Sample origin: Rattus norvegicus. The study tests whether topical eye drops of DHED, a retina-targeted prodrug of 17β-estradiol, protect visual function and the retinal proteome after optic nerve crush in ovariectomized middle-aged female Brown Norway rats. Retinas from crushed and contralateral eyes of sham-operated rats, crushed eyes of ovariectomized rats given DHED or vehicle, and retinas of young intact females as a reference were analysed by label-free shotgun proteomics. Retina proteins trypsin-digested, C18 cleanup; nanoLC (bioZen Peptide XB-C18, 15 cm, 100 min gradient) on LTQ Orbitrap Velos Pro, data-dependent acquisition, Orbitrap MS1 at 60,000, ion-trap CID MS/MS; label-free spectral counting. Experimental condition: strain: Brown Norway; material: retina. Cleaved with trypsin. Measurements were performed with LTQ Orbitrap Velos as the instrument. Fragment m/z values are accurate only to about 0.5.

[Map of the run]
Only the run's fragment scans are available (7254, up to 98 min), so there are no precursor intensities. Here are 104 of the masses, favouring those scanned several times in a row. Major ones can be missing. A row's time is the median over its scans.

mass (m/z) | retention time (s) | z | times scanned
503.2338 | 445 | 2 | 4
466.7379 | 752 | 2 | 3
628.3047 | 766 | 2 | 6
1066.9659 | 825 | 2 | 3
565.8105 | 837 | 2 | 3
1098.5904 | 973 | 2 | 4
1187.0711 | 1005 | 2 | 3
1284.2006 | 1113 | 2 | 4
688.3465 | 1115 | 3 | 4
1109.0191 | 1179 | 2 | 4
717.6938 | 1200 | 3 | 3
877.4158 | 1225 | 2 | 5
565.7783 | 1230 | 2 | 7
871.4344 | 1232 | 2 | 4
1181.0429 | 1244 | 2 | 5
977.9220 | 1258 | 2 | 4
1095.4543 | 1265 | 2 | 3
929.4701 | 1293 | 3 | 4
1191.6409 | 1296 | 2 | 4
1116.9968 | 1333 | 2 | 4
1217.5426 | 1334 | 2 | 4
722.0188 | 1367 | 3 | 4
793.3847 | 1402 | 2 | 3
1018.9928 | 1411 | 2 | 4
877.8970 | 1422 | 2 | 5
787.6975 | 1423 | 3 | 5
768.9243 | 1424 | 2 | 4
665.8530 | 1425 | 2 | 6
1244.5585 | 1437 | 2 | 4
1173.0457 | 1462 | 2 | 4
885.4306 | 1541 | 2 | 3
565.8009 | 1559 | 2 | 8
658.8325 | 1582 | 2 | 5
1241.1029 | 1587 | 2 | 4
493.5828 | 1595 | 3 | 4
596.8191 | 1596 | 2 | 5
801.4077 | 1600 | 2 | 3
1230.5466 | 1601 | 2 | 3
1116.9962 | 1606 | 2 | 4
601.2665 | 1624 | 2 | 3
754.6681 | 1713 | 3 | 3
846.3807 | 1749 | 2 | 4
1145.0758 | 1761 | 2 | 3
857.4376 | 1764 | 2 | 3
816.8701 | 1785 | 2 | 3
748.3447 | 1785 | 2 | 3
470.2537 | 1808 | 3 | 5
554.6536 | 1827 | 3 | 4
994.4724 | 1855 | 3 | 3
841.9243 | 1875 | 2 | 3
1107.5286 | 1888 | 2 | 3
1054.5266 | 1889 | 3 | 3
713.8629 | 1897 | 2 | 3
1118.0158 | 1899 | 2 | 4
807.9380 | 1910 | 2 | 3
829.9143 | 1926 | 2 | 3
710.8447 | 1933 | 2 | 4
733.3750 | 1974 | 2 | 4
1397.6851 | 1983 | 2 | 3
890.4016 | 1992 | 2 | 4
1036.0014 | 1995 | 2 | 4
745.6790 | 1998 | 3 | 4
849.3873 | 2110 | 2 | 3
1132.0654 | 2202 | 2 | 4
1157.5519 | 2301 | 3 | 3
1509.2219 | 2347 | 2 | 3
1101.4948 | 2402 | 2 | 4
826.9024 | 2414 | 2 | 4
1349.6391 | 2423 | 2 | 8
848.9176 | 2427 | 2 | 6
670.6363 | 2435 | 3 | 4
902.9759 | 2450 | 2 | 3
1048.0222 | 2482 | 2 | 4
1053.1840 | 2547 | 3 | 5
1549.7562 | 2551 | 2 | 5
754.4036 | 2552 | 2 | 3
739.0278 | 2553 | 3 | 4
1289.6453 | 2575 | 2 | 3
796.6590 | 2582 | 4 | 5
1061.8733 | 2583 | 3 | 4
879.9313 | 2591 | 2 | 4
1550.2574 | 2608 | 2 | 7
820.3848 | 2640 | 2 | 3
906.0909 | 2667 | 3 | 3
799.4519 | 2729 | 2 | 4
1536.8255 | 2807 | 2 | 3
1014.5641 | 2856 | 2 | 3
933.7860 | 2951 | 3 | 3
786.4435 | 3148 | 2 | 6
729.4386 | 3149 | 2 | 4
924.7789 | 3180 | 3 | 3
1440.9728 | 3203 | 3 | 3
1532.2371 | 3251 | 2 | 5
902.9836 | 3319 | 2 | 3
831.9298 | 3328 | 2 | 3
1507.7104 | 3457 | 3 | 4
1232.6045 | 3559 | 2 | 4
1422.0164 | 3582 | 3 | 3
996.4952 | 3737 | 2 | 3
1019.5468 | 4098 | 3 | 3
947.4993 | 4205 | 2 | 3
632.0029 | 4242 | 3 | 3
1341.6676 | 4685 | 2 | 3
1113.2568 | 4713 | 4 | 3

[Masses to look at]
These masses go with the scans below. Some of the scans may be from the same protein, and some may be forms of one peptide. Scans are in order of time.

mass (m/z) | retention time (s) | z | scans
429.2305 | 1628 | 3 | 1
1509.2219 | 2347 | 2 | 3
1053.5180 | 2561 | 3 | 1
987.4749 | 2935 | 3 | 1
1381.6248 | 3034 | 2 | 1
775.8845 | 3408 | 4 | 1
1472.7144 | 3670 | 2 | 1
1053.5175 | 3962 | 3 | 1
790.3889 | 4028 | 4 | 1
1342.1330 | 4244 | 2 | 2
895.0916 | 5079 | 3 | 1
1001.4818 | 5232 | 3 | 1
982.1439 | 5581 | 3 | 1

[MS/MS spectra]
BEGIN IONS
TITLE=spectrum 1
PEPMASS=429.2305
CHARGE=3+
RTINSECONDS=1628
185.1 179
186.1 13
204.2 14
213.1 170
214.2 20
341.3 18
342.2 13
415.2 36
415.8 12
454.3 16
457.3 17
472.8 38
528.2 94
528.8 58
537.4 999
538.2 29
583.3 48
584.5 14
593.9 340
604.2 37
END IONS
Putative peptide: VLEDFVEIHGK 0.99
Fragment assignments: 185.1 [a(2)], 213.1 [b(2)], 415.2 [y(7)++], 472.8 [y(8)++], 528.2 [y(9)-H2O++], 537.4 [y(9)++], 583.3 [y(5)], 593.9 [y(10)++], 604.2 [b(5)]

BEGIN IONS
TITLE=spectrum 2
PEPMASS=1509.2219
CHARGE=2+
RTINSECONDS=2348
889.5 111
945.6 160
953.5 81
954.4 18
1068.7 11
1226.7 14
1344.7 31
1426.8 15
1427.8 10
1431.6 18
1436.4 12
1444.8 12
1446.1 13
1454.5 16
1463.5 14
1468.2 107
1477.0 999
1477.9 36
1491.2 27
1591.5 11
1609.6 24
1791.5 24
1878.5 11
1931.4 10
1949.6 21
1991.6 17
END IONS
Putative peptide: YRLPSNVDQSALSC(+57.02)SLSADGM(+15.99)LTFSGPK 0.90
Fragment assignments: 945.6 [b(8)], 953.5 [y(9)], 954.4 [y(9) 13C], 1344.7 [b(12)], 1949.6 [b(18)]

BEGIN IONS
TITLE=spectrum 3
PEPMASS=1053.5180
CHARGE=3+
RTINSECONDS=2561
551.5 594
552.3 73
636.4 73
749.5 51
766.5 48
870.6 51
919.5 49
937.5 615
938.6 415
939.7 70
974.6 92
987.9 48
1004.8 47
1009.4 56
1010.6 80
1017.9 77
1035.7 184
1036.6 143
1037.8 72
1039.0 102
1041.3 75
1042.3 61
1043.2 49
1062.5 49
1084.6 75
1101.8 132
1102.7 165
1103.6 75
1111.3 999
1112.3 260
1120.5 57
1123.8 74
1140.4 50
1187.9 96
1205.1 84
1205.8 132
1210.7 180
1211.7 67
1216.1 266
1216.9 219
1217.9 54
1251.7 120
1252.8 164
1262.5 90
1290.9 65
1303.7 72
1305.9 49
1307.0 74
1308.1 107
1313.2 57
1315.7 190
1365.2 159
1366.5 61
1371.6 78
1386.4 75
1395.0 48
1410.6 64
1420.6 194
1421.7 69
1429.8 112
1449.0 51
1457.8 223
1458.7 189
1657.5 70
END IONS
Putative peptide: RYRLPSNVDQSALSC(+57.02)SLSADGMLTFSGPK via the M+1 peak 0.85
Fragment assignments: 551.5 [b(9)++], 636.4 [y(6)], 749.5 [y(7)], 870.6 [b(7)-NH3], 919.5 [y(9)-H2O], 937.5 [y(9)], 938.6 [y(9) 13C], 974.6 [b(17)++], 1035.7 [y(10)-NH3], 1036.6 [y(10)-NH3 13C], 1084.6 [b(9)-NH3], 1101.8 [b(9)], 1111.3 [b(20)++], 1123.8 [y(11)], 1205.1 [b(22)++], 1210.7 [y(12)], 1252.8 [b(23)-H2O++], 1457.8 [b(27)++]

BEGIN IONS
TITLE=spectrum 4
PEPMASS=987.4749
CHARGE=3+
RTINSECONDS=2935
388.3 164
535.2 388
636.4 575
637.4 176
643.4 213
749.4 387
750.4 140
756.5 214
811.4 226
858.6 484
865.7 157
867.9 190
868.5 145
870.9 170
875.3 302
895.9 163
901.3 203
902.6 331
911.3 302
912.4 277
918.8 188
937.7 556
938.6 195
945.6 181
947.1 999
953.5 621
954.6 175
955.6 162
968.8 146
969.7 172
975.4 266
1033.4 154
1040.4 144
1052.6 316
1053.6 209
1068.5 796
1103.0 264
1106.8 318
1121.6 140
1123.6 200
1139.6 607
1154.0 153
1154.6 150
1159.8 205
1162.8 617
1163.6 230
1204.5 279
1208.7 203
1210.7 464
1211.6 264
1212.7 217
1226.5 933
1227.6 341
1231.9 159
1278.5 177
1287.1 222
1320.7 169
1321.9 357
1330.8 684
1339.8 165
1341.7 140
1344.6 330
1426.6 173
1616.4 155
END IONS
Putative peptide: YRLPSNVDQSALSCSLSADGM(+15.99)LTFSGPK 0.99
Fragment assignments: 388.3 [y(4)], 535.2 [y(5)], 636.4 [y(6)], 637.4 [y(6) 13C], 749.4 [y(7)], 750.4 [y(7) 13C], 756.5 [y(15)-H2O++], 811.4 [b(15)++], 865.7 [y(17)++], 867.9 [b(16)++], 901.3 [y(18)++], 902.6 [b(17)-H2O++], 911.3 [b(17)++], 947.1 [b(18)++], 953.5 [y(9)], 954.6 [y(9) 13C], 1033.4 [b(20)++], 1068.5 [y(10)], 1106.8 [b(21)++], 1139.6 [y(11)], 1226.5 [y(12)], 1227.6 [y(12) 13C], 1287.1 [b(24)++], 1330.8 [b(25)++], 1339.8 [y(13)], 1344.6 [b(12)], 1426.6 [y(14)]

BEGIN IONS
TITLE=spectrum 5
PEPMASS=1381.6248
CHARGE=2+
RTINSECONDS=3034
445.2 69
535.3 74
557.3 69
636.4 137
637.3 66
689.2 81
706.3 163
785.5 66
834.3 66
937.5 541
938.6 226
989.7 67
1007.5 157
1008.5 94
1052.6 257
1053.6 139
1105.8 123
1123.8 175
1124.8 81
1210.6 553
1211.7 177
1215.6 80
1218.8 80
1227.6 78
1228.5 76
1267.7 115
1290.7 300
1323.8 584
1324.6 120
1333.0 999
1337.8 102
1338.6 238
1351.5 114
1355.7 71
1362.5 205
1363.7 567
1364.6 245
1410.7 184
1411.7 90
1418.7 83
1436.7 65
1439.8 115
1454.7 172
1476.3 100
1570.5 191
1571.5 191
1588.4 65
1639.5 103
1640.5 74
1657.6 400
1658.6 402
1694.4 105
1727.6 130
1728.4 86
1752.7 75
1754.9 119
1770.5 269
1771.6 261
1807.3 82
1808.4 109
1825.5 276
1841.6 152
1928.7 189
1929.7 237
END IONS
Putative peptide: LPS(+79.97)NVDQSALSC(+57.02)SLSADGMLTFSGPK 0.90
Fragment assignments: 535.3 [y(5)], 636.4 [y(6)], 637.3 [y(6) 13C], 689.2 [b(6)-NH3], 706.3 [b(6)], 834.3 [b(7)], 937.5 [y(9)], 938.6 [y(9) 13C], 1007.5 [b(10)-H3PO4], 1008.5 [b(10)-H3PO4 13C], 1052.6 [y(10)], 1053.6 [y(10) 13C], 1123.8 [y(11)], 1124.8 [y(11) 13C], 1210.6 [y(12)], 1211.7 [y(12) 13C], 1227.6 [y(24)-H3PO4++], 1267.7 [y(24)-H2O++], 1323.8 [y(13)], 1333.0 [prec-H3PO4++], 1410.7 [y(14)], 1411.7 [y(14) 13C], 1439.8 [b(13)], 1454.7 [b(14)-H3PO4], 1570.5 [y(15)], 1571.5 [y(15) 13C], 1639.5 [b(15)], 1640.5 [b(15) 13C], 1657.6 [y(16)], 1658.6 [y(16) 13C], 1727.6 [b(17)-H3PO4], 1728.4 [b(17)-H3PO4 13C], 1752.7 [y(17)-H2O], 1825.5 [b(17)], 1928.7 [y(19)], 1929.7 [y(19) 13C]

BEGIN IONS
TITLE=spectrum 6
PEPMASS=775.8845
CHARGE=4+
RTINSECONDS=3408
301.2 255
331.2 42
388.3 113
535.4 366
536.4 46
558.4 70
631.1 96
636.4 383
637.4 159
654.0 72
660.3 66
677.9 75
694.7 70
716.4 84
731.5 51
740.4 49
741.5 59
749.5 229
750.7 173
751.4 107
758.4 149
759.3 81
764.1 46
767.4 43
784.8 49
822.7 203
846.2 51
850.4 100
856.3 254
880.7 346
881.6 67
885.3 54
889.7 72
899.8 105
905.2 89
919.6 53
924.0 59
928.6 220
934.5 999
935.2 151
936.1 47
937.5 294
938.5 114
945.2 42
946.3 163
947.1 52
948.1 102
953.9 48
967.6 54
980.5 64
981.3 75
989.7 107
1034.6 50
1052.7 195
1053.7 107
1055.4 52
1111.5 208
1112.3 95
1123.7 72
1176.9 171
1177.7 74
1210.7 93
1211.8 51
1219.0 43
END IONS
Relative to scan 4, this peptide measures about 140.11 Da heavier. Shared peaks include scan 4's y(4), y(5), y(6) and y(7). Moved by the same mass, divided by the ion's charge: scan 4's b(21)++ to 1176.9 (b(22)++ here).
Putative peptide: RYRLPSNVDQSALSCSLSADGMLTFSGPK 0.99
Fragment assignments: 301.2 [y(3)], 388.3 [y(4)], 535.4 [y(5)], 536.4 [y(5) 13C], 631.1 [b(17)+++], 636.4 [y(6)], 637.4 [y(6) 13C], 731.5 [y(7)-H2O], 749.5 [y(7)], 822.7 [b(23)+++], 846.2 [b(15)++], 856.3 [b(24)+++], 880.7 [y(8)], 881.6 [y(8) 13C], 889.7 [b(16)++], 905.2 [b(25)+++], 919.6 [y(9)-H2O], 934.5 [b(26)+++], 937.5 [y(9)], 938.5 [y(9) 13C], 946.3 [b(17)++], 989.7 [b(18)++], 1034.6 [y(10)-H2O], 1052.7 [y(10)], 1053.7 [y(10) 13C], 1111.5 [b(21)++], 1123.7 [y(11)], 1176.9 [b(22)++], 1210.7 [y(12)]

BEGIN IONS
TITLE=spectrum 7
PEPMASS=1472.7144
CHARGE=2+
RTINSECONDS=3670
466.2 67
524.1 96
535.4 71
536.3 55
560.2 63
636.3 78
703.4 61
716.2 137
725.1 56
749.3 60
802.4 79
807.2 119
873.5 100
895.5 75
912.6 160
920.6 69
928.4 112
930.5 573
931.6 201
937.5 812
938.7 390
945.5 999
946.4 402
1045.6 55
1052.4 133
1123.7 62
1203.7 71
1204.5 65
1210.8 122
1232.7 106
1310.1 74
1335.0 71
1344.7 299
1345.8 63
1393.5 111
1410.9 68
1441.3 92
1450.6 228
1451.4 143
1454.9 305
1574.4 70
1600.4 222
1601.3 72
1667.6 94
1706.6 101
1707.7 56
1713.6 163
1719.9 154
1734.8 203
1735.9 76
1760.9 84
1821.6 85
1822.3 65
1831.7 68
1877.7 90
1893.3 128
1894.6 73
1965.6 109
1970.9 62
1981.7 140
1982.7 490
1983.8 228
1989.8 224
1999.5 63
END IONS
Against scan 4, this peptide measures about 15.99 Da lighter. Shared peaks include scan 4's b(12), y(5), y(6) and y(7). Moved by the same mass: scan 4's y(9) to 937.5, y(10) to 1052.4, y(11) to 1123.7, y(12) to 1210.8, y(14) to 1410.9.
Putative peptide: YRLPSNVDQSALSCSLSADGMLTFSGPK 0.90
Fragment assignments: 535.4 [y(5)], 636.3 [y(6)], 703.4 [a(6)], 749.3 [y(7)], 802.4 [a(7)], 920.6 [y(9)-NH3], 928.4 [b(8)-NH3], 937.5 [y(9)], 938.7 [y(9) 13C], 945.5 [b(8)], 946.4 [b(8) 13C], 1045.6 [a(9)], 1052.4 [y(10)], 1123.7 [y(11)], 1203.7 [a(11)], 1210.8 [y(12)], 1344.7 [b(12)], 1345.8 [b(12) 13C], 1410.9 [y(14)], 1713.6 [y(17)], 1734.8 [b(16)], 1735.9 [b(16) 13C], 1989.8 [b(19)-H2O]

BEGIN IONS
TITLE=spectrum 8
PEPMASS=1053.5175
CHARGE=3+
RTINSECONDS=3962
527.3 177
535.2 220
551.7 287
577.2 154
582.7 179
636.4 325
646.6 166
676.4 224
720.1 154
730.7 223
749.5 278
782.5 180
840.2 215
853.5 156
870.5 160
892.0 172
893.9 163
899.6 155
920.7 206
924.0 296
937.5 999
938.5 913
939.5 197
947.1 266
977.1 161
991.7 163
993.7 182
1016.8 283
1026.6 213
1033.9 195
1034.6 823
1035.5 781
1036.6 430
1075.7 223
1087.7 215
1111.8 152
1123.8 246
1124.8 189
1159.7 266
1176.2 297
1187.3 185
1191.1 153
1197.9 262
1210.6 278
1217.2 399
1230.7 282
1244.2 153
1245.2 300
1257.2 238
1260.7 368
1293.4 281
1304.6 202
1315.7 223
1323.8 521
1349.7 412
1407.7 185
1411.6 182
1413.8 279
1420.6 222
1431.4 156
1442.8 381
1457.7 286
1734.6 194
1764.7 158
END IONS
Relative to scan 6, the neutral mass is about 58.02 Da heavier. The peaks in common include scan 6's y(5), y(6), y(7), y(9) and y(12).
Putative peptide: R(+0.98)YRLPSNVDQSALSC(+57.02)SLSADGMLTFSGPK 0.60; or RYR(+0.98)LPSNVDQSALSC(+57.02)SLSADGMLTFSGPK 0.10
Fragment assignments (first sequence): 535.2 [y(5)], 636.4 [y(6)], 749.5 [y(7)], 870.5 [b(7)-H2O], 937.5 [y(9)], 947.1 [y(27)+++], 1111.8 [b(20)++], 1210.6 [y(12)], 1230.7 [b(10)], 1323.8 [y(13)]

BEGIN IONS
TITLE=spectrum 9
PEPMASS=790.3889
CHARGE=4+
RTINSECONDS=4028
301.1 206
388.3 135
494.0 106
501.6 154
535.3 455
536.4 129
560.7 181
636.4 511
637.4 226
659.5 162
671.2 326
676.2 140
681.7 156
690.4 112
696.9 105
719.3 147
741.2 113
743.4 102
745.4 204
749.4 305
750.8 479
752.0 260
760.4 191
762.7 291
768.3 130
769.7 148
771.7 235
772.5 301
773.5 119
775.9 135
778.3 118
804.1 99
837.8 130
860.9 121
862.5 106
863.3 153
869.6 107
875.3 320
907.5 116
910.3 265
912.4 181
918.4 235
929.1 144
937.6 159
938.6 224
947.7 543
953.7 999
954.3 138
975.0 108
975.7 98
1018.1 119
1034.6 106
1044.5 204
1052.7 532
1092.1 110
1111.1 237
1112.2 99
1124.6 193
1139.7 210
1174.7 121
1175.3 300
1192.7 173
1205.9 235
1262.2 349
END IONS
Putative peptide: RYRLPSNVDQSALSC(+57.02)SLSADGMLTFSGPK via the M+1 peak 0.35; or RYRLPSNVDQ(+0.98)SALSC(+57.02)SLSADGMLTFSGPK 0.25; or RYRLPSN(+0.98)VDQSALSC(+57.02)SLSADGMLTFSGPK 0.20
Fragment assignments (first sequence): 301.1 [y(3)], 388.3 [y(4)], 494.0 [b(8)++], 535.3 [y(5)], 536.4 [y(5) 13C], 636.4 [y(6)], 637.4 [y(6) 13C], 749.4 [y(7)], 750.8 [b(13)++], 862.5 [y(8)-H2O], 875.3 [b(24)+++], 937.6 [y(9)], 1018.1 [b(18)++], 1044.5 [b(19)-H2O++], 1052.7 [y(10)], 1111.1 [b(20)++], 1139.7 [b(21)++]

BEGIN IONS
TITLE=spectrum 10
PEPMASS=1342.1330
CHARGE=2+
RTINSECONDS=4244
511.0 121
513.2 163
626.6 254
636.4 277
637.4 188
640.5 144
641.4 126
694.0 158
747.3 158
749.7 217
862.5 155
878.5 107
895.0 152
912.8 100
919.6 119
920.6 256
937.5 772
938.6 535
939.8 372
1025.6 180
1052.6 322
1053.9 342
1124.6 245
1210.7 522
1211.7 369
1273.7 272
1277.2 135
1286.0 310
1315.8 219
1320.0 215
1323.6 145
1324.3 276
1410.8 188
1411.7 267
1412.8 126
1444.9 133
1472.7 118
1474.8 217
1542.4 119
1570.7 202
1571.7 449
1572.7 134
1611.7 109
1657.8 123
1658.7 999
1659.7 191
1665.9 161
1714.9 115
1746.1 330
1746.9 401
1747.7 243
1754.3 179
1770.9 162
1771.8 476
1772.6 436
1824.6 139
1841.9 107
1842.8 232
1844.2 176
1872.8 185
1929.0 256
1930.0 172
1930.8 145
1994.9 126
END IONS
Putative peptide: unidentified

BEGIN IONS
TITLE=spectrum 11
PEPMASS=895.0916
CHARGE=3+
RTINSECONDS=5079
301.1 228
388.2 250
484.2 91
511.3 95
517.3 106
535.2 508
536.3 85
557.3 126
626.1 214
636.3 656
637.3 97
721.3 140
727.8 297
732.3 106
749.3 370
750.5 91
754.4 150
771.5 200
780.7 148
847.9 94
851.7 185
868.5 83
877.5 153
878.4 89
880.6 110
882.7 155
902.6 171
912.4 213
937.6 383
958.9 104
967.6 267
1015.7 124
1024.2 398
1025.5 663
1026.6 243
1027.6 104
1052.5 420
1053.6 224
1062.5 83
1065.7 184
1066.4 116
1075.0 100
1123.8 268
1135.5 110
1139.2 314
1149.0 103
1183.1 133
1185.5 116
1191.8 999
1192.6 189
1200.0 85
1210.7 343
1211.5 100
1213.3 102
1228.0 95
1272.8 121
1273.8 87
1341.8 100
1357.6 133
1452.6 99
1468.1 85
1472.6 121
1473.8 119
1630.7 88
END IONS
Putative peptide: LPSNVDQ(+0.98)SALSC(+57.02)SLSADGMLTFSGPK 0.20; or LPSNVDQSALSC(+57.02)SLSADGMLTFSGPK via the M+1 peak 0.05
Fragment assignments (first sequence): 301.1 [y(3)], 388.2 [y(4)], 511.3 [b(5)], 517.3 [y(5)-H2O], 535.2 [y(5)], 536.3 [y(5) 13C], 626.1 [b(6)], 636.3 [y(6)], 637.3 [y(6) 13C], 732.3 [y(7)-NH3], 749.3 [y(7)], 750.5 [y(7) 13C], 780.7 [b(15)++], 880.6 [y(8)], 902.6 [b(18)++], 937.6 [y(9)], 958.9 [b(19)-H2O++], 1015.7 [b(20)-H2O++], 1024.2 [b(20)++], 1052.5 [y(10)], 1053.6 [y(10) 13C], 1075.0 [b(21)++], 1149.0 [b(22)++], 1183.1 [b(23)-H2O++], 1191.8 [b(23)++], 1210.7 [y(12)], 1211.5 [y(12) 13C]

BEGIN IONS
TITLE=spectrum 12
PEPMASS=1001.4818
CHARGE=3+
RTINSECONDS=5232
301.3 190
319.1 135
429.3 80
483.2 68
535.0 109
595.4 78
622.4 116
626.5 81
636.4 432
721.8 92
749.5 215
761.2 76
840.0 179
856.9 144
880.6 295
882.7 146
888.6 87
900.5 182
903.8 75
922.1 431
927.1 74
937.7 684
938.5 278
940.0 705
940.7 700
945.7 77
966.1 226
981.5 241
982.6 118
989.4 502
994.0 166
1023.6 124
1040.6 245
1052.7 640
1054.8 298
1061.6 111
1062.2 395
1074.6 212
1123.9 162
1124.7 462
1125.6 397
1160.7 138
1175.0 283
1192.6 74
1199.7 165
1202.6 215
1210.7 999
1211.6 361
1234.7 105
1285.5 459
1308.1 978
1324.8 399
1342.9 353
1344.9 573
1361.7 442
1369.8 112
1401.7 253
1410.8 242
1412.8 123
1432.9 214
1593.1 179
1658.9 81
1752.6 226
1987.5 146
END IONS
Putative peptide: YRLPSNVDQ(+0.98)SALSC(+57.02)SLSADGMLTFSGPK 0.40; or YRLPSN(+0.98)VDQSALSC(+57.02)SLSADGMLTFSGPK 0.35; or YRLPSNVDQSALSC(+57.02)SLSADGMLTFSGPK via the M+1 peak 0.05
Fragment assignments (first sequence): 301.3 [y(3)], 319.1 [y(6)++], 636.4 [y(6)], 749.5 [y(7)], 880.6 [y(8)], 937.7 [y(9)], 938.5 [y(9) 13C], 940.7 [b(17)++], 945.7 [b(8)], 1052.7 [y(10)], 1062.2 [b(20)++], 1074.6 [b(9)], 1192.6 [y(12)-H2O], 1210.7 [y(12)], 1211.6 [y(12) 13C], 1234.7 [b(23)++], 1285.5 [y(25)++], 1308.1 [b(24)++], 1410.8 [y(14)], 1432.9 [b(13)]

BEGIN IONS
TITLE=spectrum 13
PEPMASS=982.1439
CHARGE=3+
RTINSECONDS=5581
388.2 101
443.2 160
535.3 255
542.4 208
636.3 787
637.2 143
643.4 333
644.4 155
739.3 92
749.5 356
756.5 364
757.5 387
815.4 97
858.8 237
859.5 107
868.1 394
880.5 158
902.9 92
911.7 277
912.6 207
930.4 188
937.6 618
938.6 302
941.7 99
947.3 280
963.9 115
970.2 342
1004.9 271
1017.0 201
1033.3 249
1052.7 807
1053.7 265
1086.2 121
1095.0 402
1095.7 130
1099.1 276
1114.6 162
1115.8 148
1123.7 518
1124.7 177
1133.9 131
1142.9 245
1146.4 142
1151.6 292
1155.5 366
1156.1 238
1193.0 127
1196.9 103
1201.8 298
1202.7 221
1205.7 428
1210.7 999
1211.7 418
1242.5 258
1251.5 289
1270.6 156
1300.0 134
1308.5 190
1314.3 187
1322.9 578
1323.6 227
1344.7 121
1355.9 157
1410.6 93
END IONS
Same neutral mass as scan 7, at another charge, but 32 min later. The peaks in common include scan 7's b(12), y(5), y(6), y(7), y(9), y(10), y(11) and y(12).
Putative peptide: YRLPSNVDQSALSCSLSADGMLTFSGPK 0.99
Fragment assignments: 388.2 [y(4)], 535.3 [y(5)], 636.3 [y(6)], 637.2 [y(6) 13C], 749.5 [y(7)], 757.5 [y(15)++], 868.1 [b(16)++], 880.5 [y(8)], 911.7 [b(17)++], 937.6 [y(9)], 938.6 [y(9) 13C], 947.3 [b(18)++], 1004.9 [b(19)++], 1033.3 [b(20)++], 1052.7 [y(10)], 1053.7 [y(10) 13C], 1123.7 [y(11)], 1124.7 [y(11) 13C], 1146.4 [b(22)-H2O++], 1155.5 [b(22)++], 1196.9 [b(23)-H2O++], 1205.7 [b(23)++], 1210.7 [y(12)], 1211.7 [y(12) 13C], 1322.9 [b(25)++], 1344.7 [b(12)]

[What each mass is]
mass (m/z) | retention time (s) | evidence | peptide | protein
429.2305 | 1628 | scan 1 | VLEDFVEIHGK | Cryaa
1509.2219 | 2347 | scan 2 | YRLPSNVDQSALSC(+57.02)SLSADGM(+15.99)LTFSGPK | Cryaa
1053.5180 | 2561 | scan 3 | RYRLPSNVDQSALSC(+57.02)SLSADGMLTFSGPK via the M+1 peak | Cryaa
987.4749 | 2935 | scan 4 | YRLPSNVDQSALSCSLSADGM(+15.99)LTFSGPK | Cryaa
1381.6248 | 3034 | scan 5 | LPS(+79.97)NVDQSALSC(+57.02)SLSADGMLTFSGPK | Cryaa
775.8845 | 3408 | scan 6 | RYRLPSNVDQSALSCSLSADGMLTFSGPK | Cryaa
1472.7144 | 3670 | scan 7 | YRLPSNVDQSALSCSLSADGMLTFSGPK | Cryaa
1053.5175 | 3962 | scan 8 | R(+0.98)YRLPSNVDQSALSC(+57.02)SLSADGMLTFSGPK (uncertain) | Cryaa, if the peptide is right
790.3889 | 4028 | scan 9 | RYRLPSNVDQSALSC(+57.02)SLSADGMLTFSGPK via the M+1 peak (modification uncertain) | Cryaa
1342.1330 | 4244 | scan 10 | no label | -
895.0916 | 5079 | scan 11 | LPSNVDQ(+0.98)SALSC(+57.02)SLSADGMLTFSGPK (only a guess) | Cryaa, if the peptide is right
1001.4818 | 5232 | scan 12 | YRLPSNVDQ(+0.98)SALSC(+57.02)SLSADGMLTFSGPK (only a guess) | Cryaa, if the peptide is right
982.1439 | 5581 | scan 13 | YRLPSNVDQSALSCSLSADGMLTFSGPK | Cryaa

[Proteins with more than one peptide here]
- Scans 1, 2, 3, 4, 5, 6, 7, 9 and 13: 4 peptides of Alpha-crystallin A chain (Cryaa, P24623). These scans cover residues 112-122 and 140-168 of its 196 residues. Scans 8, 11 and 12 may belong here too.